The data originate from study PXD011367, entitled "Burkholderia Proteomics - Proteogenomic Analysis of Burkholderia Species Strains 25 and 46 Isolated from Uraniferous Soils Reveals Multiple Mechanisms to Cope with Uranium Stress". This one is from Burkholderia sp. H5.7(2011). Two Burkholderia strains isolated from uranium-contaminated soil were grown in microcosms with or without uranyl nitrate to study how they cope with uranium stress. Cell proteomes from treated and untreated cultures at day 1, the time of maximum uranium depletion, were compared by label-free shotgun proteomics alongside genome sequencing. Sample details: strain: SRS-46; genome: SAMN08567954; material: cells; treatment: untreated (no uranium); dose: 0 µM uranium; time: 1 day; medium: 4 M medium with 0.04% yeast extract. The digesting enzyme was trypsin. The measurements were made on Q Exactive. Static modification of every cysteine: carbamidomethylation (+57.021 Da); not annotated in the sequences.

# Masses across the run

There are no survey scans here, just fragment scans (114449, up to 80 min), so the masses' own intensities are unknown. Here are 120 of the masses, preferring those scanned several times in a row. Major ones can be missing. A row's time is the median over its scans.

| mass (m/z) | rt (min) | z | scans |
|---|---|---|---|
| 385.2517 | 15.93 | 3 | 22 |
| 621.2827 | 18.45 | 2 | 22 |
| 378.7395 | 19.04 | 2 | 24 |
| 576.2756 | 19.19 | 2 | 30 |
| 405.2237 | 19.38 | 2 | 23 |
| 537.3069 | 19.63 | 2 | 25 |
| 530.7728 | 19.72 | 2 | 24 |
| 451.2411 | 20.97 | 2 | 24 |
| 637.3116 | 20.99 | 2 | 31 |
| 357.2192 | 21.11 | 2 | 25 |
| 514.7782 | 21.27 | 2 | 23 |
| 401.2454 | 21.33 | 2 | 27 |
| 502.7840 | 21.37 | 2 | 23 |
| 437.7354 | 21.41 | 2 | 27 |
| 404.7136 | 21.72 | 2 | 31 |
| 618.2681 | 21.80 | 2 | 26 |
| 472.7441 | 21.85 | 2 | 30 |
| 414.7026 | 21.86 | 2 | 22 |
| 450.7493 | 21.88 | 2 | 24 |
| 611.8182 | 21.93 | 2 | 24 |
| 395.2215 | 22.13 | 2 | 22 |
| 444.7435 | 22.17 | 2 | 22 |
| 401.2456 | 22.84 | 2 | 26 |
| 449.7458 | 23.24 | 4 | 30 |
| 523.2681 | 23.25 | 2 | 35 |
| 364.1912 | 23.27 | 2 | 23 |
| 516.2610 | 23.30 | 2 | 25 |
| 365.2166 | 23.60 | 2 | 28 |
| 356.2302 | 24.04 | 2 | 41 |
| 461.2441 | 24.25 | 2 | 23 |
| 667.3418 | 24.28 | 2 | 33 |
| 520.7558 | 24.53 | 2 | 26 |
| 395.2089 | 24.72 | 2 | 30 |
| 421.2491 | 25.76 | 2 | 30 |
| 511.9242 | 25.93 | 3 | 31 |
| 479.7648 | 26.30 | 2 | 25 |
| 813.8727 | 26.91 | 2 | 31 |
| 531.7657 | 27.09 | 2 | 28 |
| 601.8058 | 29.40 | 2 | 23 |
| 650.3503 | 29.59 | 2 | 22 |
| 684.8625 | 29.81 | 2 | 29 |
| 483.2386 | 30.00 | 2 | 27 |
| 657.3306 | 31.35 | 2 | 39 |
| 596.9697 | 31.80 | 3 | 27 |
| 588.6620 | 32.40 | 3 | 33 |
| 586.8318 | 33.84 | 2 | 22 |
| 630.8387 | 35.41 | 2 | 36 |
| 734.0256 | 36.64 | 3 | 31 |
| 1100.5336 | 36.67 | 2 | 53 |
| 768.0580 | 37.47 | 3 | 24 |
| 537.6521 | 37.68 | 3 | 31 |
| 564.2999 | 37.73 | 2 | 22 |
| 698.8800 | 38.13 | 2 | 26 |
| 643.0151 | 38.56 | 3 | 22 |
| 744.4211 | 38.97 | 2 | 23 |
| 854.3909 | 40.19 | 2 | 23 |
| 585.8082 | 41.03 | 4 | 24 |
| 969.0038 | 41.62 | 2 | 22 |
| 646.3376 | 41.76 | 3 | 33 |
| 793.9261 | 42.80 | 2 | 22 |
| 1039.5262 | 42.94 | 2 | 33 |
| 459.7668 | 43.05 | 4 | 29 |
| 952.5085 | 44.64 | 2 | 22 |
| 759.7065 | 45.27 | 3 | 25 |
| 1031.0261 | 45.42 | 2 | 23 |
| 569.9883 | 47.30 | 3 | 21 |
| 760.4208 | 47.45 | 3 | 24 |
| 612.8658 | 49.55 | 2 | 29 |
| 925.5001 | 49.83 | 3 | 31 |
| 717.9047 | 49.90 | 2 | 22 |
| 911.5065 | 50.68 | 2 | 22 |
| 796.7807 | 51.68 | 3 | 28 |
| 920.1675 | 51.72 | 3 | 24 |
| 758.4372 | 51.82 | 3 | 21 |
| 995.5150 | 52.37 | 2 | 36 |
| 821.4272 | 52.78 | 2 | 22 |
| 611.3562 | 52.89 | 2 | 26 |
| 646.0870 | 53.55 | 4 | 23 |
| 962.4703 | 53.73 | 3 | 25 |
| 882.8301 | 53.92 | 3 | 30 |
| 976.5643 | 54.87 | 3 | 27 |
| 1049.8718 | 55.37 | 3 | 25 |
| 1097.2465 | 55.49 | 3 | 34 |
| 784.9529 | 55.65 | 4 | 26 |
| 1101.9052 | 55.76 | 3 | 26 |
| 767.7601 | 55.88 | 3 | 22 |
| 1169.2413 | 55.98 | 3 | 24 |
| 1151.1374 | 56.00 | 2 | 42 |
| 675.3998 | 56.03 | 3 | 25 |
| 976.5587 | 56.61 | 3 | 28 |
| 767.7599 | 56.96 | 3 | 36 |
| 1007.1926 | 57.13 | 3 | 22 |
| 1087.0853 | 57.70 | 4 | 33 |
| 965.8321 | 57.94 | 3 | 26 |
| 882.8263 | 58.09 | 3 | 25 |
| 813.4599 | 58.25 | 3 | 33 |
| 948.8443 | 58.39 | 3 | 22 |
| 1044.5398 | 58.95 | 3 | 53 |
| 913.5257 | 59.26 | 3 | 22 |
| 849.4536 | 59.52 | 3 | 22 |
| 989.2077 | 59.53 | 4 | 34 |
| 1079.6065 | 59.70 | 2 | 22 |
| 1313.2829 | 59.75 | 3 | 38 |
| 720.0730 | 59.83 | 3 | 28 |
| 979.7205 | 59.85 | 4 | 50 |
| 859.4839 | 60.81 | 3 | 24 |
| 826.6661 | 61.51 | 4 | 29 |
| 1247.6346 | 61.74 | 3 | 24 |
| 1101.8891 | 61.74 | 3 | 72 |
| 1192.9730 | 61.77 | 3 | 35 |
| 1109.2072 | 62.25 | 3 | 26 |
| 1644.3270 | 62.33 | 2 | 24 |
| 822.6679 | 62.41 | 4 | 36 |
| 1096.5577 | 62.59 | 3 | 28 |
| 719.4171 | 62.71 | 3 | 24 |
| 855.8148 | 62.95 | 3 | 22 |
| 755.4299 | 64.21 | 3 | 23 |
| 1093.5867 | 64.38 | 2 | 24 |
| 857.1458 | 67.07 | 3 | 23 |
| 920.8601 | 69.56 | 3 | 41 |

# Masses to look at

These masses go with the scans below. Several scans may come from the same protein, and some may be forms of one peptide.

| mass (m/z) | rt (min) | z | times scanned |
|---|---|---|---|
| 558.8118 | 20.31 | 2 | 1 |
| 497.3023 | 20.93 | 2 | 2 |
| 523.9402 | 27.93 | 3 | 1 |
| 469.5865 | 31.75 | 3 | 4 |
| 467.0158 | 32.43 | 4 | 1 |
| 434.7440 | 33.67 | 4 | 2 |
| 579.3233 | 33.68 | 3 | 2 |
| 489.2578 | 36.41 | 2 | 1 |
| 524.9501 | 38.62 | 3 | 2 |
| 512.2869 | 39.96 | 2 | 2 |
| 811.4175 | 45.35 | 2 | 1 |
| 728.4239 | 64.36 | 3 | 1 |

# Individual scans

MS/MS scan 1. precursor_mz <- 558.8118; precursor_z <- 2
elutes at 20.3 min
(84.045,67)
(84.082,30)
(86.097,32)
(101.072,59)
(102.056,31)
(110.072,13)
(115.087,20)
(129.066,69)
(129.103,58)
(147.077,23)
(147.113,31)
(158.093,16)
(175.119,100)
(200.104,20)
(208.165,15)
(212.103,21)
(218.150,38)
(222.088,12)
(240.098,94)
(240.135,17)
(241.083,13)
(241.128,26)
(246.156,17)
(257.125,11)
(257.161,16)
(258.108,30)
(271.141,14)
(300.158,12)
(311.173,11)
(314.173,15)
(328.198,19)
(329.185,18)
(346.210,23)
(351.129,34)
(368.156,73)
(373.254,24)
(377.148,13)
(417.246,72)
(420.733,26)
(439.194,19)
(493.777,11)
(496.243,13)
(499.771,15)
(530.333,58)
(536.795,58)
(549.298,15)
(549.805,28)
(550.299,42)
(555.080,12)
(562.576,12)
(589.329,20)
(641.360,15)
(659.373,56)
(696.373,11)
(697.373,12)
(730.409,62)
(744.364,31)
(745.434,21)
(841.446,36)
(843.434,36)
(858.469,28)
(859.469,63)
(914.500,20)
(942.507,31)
First choice: TRNGVSEVVR, 0.99
Protein: Anthranilate synthase component 1 (trpE, A0A2S8IK30, Burkholderia cepacia)
Marked peaks:
- Imm-E-H2O, 84.045
- Imm-E, 102.056
- y1-NH3, 158.093
- y1, 175.119
- b2-NH3, 241.128
- y2-NH3, 257.161
- NGV internal, 271.141
- y3, 373.254
- y9-NH3 2+, 499.771
- parent-H2O 2+, 549.805
- parent-NH3 2+, 550.299
- y5, 589.329
- b7, 744.364
- y7, 745.434
- y8-H2O, 841.446
- b8, 843.434
- y8, 859.469
- b9, 942.507

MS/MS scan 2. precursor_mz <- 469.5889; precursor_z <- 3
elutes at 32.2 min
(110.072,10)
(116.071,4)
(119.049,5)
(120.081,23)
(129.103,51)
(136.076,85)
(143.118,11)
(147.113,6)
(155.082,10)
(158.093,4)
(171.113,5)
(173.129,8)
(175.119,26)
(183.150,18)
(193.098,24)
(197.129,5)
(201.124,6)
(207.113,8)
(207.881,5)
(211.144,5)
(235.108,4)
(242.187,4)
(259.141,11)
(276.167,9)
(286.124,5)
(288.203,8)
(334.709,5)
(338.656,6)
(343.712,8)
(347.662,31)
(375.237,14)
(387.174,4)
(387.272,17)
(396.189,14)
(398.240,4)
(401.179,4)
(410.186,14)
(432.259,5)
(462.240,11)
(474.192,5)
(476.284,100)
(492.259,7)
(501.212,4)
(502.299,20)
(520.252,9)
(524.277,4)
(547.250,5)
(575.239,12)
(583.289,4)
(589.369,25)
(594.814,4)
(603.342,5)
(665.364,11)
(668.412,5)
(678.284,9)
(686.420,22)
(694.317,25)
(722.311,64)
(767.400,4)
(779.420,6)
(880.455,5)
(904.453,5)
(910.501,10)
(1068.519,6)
First choice: LKPGMTNYDVLR, 0.99
Protein: Anthranilate synthase component 1 (trpE, A0A2S8IK30, Burkholderia cepacia)
Marked peaks:
- Imm-Y, 136.076
- y1-NH3, 158.093
- y1, 175.119
- b2, 242.187
- PGM internal, 286.124
- y2, 288.203
- y3, 387.272
- PGMTN internal, 501.212
- y4, 502.299
- y10 2+, 583.289
- y5, 665.364
- y7, 880.455
- y9, 1068.519
Further peaks fit a co-eluting peptide: SDDRTFPITVTR (3+), giving y2 276.167, y3 375.237, b4 474.192, y4 476.284, y5 589.369, y6 686.420, b6 722.311

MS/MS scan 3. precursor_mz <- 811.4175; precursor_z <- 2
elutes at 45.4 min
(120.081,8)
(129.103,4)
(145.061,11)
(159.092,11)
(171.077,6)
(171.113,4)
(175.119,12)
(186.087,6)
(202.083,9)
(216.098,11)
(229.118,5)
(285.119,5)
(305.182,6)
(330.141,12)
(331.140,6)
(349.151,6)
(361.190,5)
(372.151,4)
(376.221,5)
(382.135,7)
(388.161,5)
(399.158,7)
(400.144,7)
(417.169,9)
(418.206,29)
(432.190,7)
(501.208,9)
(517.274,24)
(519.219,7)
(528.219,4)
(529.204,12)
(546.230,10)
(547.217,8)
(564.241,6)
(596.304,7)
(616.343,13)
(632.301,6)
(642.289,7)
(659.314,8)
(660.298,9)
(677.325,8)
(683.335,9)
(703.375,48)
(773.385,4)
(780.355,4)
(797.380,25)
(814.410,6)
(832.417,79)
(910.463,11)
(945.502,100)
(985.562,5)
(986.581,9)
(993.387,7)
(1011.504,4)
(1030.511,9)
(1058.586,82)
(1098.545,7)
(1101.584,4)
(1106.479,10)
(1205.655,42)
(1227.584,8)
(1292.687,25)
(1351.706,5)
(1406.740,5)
First choice: SGANSFLLESVVGGER, 0.99
Protein: a variant or close relative of Anthranilate synthase component 1 (trpE, A0A2S8IK30, Burkholderia cepacia)
Marked peaks:
- Imm-F, 120.081
- b2, 145.061
- y1, 175.119
- AN internal, 186.087
- NS internal, 202.083
- b3, 216.098
- b4, 330.141
- NSF-H2O internal, 331.140
- NSF internal, 349.151
- b5-NH3, 400.144
- b5, 417.169
- y4, 418.206
- y5, 517.274
- b6-H2O, 546.230
- b6-NH3, 547.217
- b6, 564.241
- y6, 616.343
- b7-H2O, 659.314
- b7-NH3, 660.298
- b7, 677.325
- y7, 703.375
- b8-NH3, 773.385
- y8-H2O, 814.410
- y8, 832.417
- y9, 945.502
- y10, 1058.586
- y11, 1205.655
- y12, 1292.687
- y13, 1406.740

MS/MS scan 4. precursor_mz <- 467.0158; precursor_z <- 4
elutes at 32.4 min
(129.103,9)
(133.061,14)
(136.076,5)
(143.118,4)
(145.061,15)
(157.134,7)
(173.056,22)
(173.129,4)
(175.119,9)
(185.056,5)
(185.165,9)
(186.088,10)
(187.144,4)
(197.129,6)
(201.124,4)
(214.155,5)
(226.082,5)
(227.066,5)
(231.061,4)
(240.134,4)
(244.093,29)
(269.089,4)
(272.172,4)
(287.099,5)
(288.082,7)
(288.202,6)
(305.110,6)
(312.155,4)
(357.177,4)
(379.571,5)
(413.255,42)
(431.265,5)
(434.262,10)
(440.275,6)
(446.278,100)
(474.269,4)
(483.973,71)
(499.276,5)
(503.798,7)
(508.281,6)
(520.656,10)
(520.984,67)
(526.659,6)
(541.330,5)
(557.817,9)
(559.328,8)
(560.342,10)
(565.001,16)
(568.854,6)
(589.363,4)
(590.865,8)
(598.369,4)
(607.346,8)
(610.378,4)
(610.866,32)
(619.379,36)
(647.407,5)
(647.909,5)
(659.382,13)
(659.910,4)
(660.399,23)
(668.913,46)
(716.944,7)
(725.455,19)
First choice: GDDQIVTIRPLAGTRPR, 0.99
Protein: a variant or close relative of Anthranilate synthase component 1 (trpE, A0A2S8IK30, Burkholderia cepacia)
Marked peaks:
- a2, 145.061
- b2, 173.056
- VT-CO internal, 173.129
- y1, 175.119
- VT internal, 201.124
- DD internal, 231.061
- DQ internal, 244.093
- y2, 272.172
- b3, 288.082
- DQI internal, 357.177
- y10 3+, 379.571
- y11 3+, 413.255
- y8 2+, 434.262
- y12 3+, 446.278
- y13 3+, 483.973
- y9-NH3 2+, 503.798
- y14 3+, 526.659
- y10-NH3 2+, 560.342
- y15 3+, 565.001
- y10 2+, 568.854
- y11-H2O 2+, 610.378
- y11-NH3 2+, 610.866
- y11 2+, 619.379
- y12-H2O 2+, 659.910
- y12-NH3 2+, 660.399
- y12 2+, 668.913
- y13-NH3 2+, 716.944
- y13 2+, 725.455

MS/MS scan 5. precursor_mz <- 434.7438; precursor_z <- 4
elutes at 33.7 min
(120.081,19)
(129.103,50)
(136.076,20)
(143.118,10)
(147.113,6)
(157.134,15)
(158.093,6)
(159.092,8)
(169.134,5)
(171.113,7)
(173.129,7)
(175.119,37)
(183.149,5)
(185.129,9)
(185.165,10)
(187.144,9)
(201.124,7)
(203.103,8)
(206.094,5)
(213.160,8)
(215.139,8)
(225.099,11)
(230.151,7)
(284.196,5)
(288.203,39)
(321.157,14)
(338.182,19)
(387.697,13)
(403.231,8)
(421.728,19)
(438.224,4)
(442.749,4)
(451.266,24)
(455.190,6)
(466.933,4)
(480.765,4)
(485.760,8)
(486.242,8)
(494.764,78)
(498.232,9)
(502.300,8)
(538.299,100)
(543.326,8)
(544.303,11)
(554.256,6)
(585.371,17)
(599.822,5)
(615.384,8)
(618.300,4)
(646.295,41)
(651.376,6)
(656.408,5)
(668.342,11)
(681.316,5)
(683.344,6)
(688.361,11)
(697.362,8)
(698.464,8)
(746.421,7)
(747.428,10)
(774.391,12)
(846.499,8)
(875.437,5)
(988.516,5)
First choice: LTKPYRDNPLSLYR, 0.99
Protein: Anthranilate synthase component 1 (trpE, A0A2S8IK30, Burkholderia cepacia)
Marked peaks:
- Imm-Y, 136.076
- y1-NH3, 158.093
- LS-CO internal, 173.129
- y1, 175.119
- a2, 187.144
- LS internal, 201.124
- b2, 215.139
- TK internal, 230.151
- y2-NH3, 321.157
- y2, 338.182
- y3, 451.266
- b12 3+, 466.933
- b8-H2O 2+, 485.760
- b8 2+, 494.764
- y4, 538.299
- PYRDN internal, 646.295
- y5, 651.376
- y11-H2O 2+, 688.361
- y11 2+, 697.362
- b8, 988.516
Further peaks fit a co-eluting peptide: TESHVMLVDLR (3+), giving y2 288.203, y3 403.231, b4 455.190, y4 502.300, b5 554.256, y5 615.384, y6 746.421

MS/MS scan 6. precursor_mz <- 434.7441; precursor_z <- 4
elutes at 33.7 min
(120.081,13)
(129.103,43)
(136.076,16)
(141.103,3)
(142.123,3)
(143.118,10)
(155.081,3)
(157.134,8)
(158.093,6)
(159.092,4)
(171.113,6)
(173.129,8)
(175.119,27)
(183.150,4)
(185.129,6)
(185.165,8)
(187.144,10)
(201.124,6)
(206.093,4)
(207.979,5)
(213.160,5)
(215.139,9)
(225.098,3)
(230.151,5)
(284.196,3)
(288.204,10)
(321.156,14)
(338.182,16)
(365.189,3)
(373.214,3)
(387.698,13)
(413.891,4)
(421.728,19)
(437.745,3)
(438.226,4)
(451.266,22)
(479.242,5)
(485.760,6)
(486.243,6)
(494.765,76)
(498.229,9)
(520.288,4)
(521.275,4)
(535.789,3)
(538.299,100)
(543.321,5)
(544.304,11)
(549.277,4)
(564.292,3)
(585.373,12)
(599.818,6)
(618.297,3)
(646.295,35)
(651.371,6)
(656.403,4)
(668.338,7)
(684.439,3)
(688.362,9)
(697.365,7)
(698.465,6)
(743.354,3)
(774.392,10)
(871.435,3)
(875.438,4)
Same precursor as scan 5 and at about the same time. The peaks in common include scan 5's b2, b8 2+, y1, y2, y3, y4 and y11 2+.
First choice: LTKPYRDNPLSLYR, 0.99
Protein: Anthranilate synthase component 1 (trpE, A0A2S8IK30, Burkholderia cepacia)
Marked peaks:
- Imm-Y, 136.076
- y1-NH3, 158.093
- LS-CO internal, 173.129
- y1, 175.119
- a2, 187.144
- LS internal, 201.124
- b2, 215.139
- TK internal, 230.151
- y2-NH3, 321.156
- y2, 338.182
- b7 2+, 437.745
- y3, 451.266
- b8-H2O 2+, 485.760
- b8 2+, 494.765
- y4-H2O, 520.288
- y4, 538.299
- PYRDN internal, 646.295
- y11-H2O 2+, 688.362
- y11 2+, 697.365

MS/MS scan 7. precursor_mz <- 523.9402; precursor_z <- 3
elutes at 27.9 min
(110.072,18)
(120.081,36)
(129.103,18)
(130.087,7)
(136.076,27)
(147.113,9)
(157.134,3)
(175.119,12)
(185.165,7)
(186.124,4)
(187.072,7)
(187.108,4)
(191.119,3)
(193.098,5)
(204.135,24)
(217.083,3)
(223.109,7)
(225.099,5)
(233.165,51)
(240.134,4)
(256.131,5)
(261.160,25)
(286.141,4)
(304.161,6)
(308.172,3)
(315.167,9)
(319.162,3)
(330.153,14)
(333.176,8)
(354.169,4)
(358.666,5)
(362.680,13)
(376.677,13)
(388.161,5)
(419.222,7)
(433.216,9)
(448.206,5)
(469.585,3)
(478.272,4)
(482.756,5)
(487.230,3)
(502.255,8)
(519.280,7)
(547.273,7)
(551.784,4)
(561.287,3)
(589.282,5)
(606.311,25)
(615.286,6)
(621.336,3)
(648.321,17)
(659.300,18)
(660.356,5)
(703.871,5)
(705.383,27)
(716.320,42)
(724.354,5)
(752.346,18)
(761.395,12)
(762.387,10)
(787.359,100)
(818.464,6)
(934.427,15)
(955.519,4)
First choice: YSHVQHIVSSVEGK, 0.99
Protein: Anthranilate synthase component 1 (trpE, A0A2S8IK30, Burkholderia cepacia)
Marked peaks:
- Imm-H, 110.072
- y1-H2O, 129.103
- y1-NH3, 130.087
- Imm-Y, 136.076
- y1, 147.113
- y2-H2O, 186.124
- y2-NH3, 187.108
- y2, 204.135
- a2, 223.109
- VEG internal, 286.141
- y3-H2O, 315.167
- y3, 333.176
- b6 2+, 376.677
- b3, 388.161
- b7 2+, 433.216
- y13 3+, 469.585
- y9 2+, 478.272
- b8 2+, 482.756
- b4, 487.230
- y5-NH3, 502.255
- y5, 519.280
- y6-NH3, 589.282
- y6, 606.311
- b5, 615.286
- y12 2+, 660.356
- y13 2+, 703.871
- y7, 705.383
- a6, 724.354
- b6, 752.346
- y8, 818.464
- y9, 955.519
Further peaks fit a co-eluting peptide: LFAGPEEER (2+), giving y1 175.119, b2 261.160, y2 304.161, y5 659.300, y6 716.320, y7 787.359, y8 934.427

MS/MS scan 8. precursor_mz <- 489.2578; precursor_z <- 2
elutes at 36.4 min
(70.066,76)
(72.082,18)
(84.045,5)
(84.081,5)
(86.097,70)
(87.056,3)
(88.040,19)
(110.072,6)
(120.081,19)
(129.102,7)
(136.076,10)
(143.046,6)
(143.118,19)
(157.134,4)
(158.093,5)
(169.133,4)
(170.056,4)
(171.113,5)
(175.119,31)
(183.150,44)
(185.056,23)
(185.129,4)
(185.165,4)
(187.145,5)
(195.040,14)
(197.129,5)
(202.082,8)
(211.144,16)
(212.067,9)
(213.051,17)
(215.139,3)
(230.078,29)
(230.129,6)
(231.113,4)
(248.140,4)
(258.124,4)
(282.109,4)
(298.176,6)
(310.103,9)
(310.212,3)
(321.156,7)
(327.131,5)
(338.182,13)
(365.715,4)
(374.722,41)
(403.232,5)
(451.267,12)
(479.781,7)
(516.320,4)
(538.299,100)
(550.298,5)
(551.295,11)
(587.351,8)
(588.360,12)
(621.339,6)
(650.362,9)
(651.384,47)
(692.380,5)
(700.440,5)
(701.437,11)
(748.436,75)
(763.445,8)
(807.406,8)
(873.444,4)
Against scan 5, this peptide measures about 758.45 Da lighter. Shared peaks include that scan's y1, y2, y3, y4 and y5. Shifted by that mass: scan 5's b8 to 230.078 (b2 here).
First choice: DNPLSLYR, 0.99
Protein: Anthranilate synthase component 1 (trpE, A0A2S8IK30, Burkholderia cepacia)
Marked peaks:
- Imm-P, 70.066
- Imm-L/I, 86.097
- Imm-N, 87.056
- a1, 88.040
- Imm-Y, 136.076
- y1-NH3, 158.093
- y1, 175.119
- PL-CO internal, 183.150
- a2, 202.082
- PL internal, 211.144
- b2-H2O, 212.067
- b2-NH3, 213.051
- b2, 230.078
- PLS internal, 298.176
- b3-NH3, 310.103
- y2-NH3, 321.156
- b3, 327.131
- y2, 338.182
- y6-H2O 2+, 365.715
- y6 2+, 374.722
- y3, 451.267
- y4, 538.299
- y5, 651.384
- y6, 748.436

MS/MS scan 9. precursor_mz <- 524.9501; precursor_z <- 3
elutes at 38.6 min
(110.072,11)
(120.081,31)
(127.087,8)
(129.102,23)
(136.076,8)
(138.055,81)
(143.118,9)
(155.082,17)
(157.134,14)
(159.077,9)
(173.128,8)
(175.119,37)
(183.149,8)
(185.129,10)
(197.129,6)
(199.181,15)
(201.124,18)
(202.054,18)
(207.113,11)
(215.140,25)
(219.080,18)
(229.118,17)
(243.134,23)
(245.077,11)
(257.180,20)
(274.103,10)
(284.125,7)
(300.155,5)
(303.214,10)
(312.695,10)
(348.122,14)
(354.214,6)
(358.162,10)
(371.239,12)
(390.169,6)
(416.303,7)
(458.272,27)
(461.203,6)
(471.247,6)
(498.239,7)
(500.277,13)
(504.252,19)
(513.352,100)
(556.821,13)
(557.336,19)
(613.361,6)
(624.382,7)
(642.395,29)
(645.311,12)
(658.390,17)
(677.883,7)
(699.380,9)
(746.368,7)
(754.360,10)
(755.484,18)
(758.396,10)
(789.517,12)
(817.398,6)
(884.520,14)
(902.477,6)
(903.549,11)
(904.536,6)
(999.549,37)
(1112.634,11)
First choice: AM[Oxidation]ELIDELEPIKR, 0.99
Protein: Anthranilate synthase component 1 (trpE, A0A2S8IK30, Burkholderia cepacia)
Marked peaks:
- b2-CH4SO, 155.082
- y1, 175.119
- b2, 219.080
- y4 2+, 257.180
- b3-CH4SO, 284.125
- y2, 303.214
- y5-H2O 2+, 312.695
- b3, 348.122
- IDE internal, 358.162
- M[Oxidation]EL internal, 390.169
- y3, 416.303
- b4, 461.203
- ELID internal, 471.247
- y8 2+, 500.277
- y4, 513.352
- y9 2+, 556.821
- y10 2+, 613.361
- y5-H2O, 624.382
- y5, 642.395
- y11 2+, 677.883
- b7-CH4SO, 754.360
- y6, 755.484
- y7, 884.520
- y8, 999.549
- y9, 1112.634

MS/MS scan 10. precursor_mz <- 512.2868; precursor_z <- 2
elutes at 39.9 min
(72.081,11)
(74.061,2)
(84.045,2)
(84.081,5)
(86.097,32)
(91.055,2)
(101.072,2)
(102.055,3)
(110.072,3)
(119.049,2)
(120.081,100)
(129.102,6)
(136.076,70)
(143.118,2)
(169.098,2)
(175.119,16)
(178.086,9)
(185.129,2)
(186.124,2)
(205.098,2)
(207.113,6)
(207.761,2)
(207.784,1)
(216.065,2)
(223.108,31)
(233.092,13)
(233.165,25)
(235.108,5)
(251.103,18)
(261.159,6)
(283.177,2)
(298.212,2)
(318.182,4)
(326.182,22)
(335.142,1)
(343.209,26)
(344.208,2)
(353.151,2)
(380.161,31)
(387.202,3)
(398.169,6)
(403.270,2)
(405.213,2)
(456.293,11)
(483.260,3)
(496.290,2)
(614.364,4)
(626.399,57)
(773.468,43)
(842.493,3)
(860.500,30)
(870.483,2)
First choice: YSFIGLPAR, 0.99
Protein: Anthranilate synthase component 1 (trpE, A0A2S8IK30, Burkholderia cepacia)
Marked peaks:
- Imm-L/I, 86.097
- Imm-F, 120.081
- Imm-Y, 136.076
- PA internal, 169.098
- y1, 175.119
- SF-CO internal, 207.113
- a2, 223.108
- b2-H2O, 233.092
- FI-CO internal, 233.165
- SF internal, 235.108
- b2, 251.103
- FI internal, 261.159
- FIG internal, 318.182
- y3-NH3, 326.182
- y3, 343.209
- b3-H2O, 380.161
- b3, 398.169
- SFIG internal, 405.213
- y4, 456.293
- y5-NH3, 496.290
- y6, 626.399
- y7, 773.468
- y8-H2O, 842.493
- y8, 860.500

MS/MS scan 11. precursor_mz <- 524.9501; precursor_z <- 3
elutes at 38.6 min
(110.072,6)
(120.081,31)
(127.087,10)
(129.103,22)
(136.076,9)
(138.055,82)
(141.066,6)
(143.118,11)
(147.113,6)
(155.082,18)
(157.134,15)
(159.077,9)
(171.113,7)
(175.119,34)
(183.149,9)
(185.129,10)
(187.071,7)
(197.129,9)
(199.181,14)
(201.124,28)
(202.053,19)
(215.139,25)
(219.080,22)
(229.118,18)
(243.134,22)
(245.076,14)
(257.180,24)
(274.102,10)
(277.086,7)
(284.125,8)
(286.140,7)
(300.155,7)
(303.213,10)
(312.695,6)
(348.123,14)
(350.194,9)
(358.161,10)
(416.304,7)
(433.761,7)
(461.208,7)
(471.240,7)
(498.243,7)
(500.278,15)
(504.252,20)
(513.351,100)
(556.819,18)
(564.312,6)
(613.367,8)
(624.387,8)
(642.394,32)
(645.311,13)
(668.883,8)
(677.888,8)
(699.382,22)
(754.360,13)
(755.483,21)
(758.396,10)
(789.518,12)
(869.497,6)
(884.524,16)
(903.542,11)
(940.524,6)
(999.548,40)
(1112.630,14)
Same precursor as scan 9 and at about the same time. Recurring here: that scan's y6, y7, y8, y8 2+, y9, y9 2+, y10 2+ and y11 2+.
First choice: AM[Oxidation]ELIDELEPIKR, 0.99
Protein: Anthranilate synthase component 1 (trpE, A0A2S8IK30, Burkholderia cepacia)
Marked peaks:
- b2-CH4SO, 155.082
- y1, 175.119
- ID-CO internal, 201.124
- EL-CO internal, 215.139
- b2, 219.080
- ID internal, 229.118
- EL internal, 243.134
- DE internal, 245.076
- y4 2+, 257.180
- M[Oxidation]E internal, 277.086
- b3-CH4SO, 284.125
- y2, 303.213
- y5-H2O 2+, 312.695
- b3, 348.123
- IDE internal, 358.161
- y7-H2O 2+, 433.761
- b4, 461.208
- y8 2+, 500.278
- y4, 513.351
- y9 2+, 556.819
- y10 2+, 613.367
- y5-H2O, 624.387
- y5, 642.394
- y11-H2O 2+, 668.883
- y11 2+, 677.888
- b7-CH4SO, 754.360
- y6, 755.483
- y7, 884.524
- y8, 999.548
- y9, 1112.630

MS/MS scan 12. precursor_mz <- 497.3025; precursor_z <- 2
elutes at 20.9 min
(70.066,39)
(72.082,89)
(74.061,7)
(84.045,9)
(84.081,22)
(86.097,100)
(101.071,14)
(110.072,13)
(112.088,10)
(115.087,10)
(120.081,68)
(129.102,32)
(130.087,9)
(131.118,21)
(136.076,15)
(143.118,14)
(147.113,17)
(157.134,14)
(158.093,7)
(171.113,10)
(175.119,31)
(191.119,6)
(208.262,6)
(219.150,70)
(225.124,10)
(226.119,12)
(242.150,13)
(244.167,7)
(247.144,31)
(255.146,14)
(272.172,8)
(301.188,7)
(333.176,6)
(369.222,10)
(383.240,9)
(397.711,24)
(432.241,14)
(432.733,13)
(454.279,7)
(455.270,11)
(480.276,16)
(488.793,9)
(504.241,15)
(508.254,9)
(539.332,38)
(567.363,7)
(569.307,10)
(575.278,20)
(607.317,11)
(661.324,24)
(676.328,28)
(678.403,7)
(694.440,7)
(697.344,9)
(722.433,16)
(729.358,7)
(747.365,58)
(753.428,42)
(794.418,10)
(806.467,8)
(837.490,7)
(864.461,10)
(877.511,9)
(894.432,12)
First choice: VAQRPGLPR, 0.60
Protein: Anthranilate synthase component 1 (trpE, A0A2S8IK30, Burkholderia cepacia), if the peptide is right
Marked peaks:
- Imm-P, 70.066
- Imm-V, 72.082
- Imm-Q-NH3, 84.045
- Imm-L/I, 86.097
- Imm-Q, 101.071
- Imm-R-NH3, 112.088
- a2, 143.118
- y1-NH3, 158.093
- b2, 171.113
- y1, 175.119
- y2-NH3, 255.146
- y2, 272.172
- b4, 455.270
- parent-NH3 2+, 488.793
- y5, 539.332
- y6-NH3, 678.403
- a7, 694.440
- b7, 722.433
- y7-NH3, 806.467
Further peaks fit a co-eluting peptide: LQGEIAHVK (2+), giving y1 147.113, b2 242.150, y3 383.240, y4 454.279, y5 567.363, y7 753.428

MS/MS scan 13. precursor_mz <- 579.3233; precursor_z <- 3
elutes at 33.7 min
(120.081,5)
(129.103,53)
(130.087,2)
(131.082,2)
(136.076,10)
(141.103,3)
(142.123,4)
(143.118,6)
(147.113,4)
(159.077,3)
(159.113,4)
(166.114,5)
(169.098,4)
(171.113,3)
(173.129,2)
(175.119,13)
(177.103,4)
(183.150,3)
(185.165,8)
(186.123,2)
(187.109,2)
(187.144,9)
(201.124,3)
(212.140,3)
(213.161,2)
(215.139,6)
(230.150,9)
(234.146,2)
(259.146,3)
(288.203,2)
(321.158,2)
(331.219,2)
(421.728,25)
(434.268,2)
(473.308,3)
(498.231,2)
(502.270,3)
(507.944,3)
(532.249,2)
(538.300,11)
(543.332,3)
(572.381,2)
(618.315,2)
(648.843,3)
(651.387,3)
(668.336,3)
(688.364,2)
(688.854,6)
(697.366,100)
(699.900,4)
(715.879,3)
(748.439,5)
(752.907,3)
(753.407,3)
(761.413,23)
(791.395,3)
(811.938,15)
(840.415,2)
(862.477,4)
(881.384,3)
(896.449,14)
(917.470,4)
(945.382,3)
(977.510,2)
The same neutral mass as scan 6, in a different charge state and at about the same time. Recurring here: that scan's b2, y1, y4 and y11 2+.
First choice: LTKPYRDNPLSLYR, 0.99
Protein: Anthranilate synthase component 1 (trpE, A0A2S8IK30, Burkholderia cepacia)
Marked peaks:
- Imm-Y, 136.076
- LS-CO internal, 173.129
- y1, 175.119
- a2, 187.144
- LS internal, 201.124
- TK-H2O internal, 212.140
- b2, 215.139
- TK internal, 230.150
- y2-NH3, 321.158
- y12 3+, 507.944
- PYRD internal, 532.249
- y4, 538.300
- y10 2+, 648.843
- y5, 651.387
- y11-H2O 2+, 688.364
- y11-NH3 2+, 688.854
- y11 2+, 697.366
- b12 2+, 699.900
- y6, 748.439
- y12-NH3 2+, 752.907
- y12-NH3 2+ iso1, 753.407
- y12 2+, 761.413
- y13 2+, 811.938
- y7, 862.477
- y8, 977.510

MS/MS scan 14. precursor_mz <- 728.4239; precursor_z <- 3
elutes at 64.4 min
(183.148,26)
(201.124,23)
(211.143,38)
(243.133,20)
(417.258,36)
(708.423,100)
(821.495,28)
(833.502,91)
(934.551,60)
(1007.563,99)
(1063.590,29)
First choice: IPLIAEALADLETPLSLYLK, 0.90
Protein: Anthranilate synthase component 1 (trpE, A0A2S8IK30, Burkholderia cepacia)
Marked peaks:
- a2, 183.148
- b2, 211.143
- LE internal, 243.133
- y7 2+, 417.258
- b7, 708.423
- b8, 821.495
- y7, 833.502
- y8, 934.551
- b10, 1007.563
- y9, 1063.590

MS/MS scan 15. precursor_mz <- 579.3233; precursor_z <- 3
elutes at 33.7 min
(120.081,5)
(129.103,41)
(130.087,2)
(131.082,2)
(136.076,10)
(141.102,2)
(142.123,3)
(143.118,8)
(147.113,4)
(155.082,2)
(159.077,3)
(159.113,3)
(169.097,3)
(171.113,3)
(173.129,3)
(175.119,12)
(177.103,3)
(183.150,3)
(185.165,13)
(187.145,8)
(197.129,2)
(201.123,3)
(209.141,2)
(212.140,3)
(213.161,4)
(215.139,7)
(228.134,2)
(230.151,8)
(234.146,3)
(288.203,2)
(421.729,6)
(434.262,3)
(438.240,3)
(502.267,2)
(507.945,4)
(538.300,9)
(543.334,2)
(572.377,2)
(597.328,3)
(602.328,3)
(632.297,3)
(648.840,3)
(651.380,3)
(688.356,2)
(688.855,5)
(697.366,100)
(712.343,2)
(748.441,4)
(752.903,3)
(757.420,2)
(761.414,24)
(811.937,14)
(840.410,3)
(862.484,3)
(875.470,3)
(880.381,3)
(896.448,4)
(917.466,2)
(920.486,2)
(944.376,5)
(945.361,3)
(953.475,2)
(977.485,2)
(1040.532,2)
The same precursor as scan 13 and at about the same time. Recurring here: scan 13's y5, y6, y7, y10 2+, y11 2+, y12 2+, y12 3+ and y13 2+.
First choice: LTKPYRDNPLSLYR, 0.99
Protein: Anthranilate synthase component 1 (trpE, A0A2S8IK30, Burkholderia cepacia)
Marked peaks:
- Imm-Y, 136.076
- LS-CO internal, 173.129
- y1, 175.119
- a2, 187.145
- b2-H2O, 197.129
- LS internal, 201.123
- TK-H2O internal, 212.140
- b2, 215.139
- TK internal, 230.151
- y12 3+, 507.945
- y4, 538.300
- y10 2+, 648.840
- y5, 651.380
- y11-H2O 2+, 688.356
- y11-NH3 2+, 688.855
- y11 2+, 697.366
- y6, 748.441
- y12-NH3 2+, 752.903
- y12 2+, 761.414
- y13 2+, 811.937
- y7, 862.484
Further peaks fit a co-eluting peptide: ASGDTDAKYHQVSLGADYSLSK (4+), giving y1 147.113, b2 159.077, y2 234.146, y4 434.262, y5 597.328, y8 840.410, y10 1040.532

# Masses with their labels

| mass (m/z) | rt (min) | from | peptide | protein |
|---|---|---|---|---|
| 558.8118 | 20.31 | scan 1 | TRNGVSEVVR | trpE |
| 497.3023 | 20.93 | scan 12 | VAQRPGLPR (uncertain) | trpE, if the peptide is right |
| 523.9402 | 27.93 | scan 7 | YSHVQHIVSSVEGK | trpE |
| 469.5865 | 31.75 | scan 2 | LKPGMTNYDVLR | trpE |
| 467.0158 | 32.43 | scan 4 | GDDQIVTIRPLAGTRPR | a variant or close relative of trpE |
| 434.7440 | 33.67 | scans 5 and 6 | LTKPYRDNPLSLYR | trpE |
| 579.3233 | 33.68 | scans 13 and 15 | LTKPYRDNPLSLYR | trpE |
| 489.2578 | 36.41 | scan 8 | DNPLSLYR | trpE |
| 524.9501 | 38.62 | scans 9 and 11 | AM[Oxidation]ELIDELEPIKR | trpE |
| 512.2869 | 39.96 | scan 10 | YSFIGLPAR | trpE |
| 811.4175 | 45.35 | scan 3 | SGANSFLLESVVGGER | a variant or close relative of trpE |
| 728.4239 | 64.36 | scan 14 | IPLIAEALADLETPLSLYLK | trpE |

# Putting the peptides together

- Scans 1, 2, 3, 4, 5, 6, 7, 8, 9, 10, 11, 13, 14 and 15: 10 peptides of Anthranilate synthase component 1 (trpE, A0A2S8IK30, Burkholderia cepacia) or of its close relatives. Scan 12 may belong here too.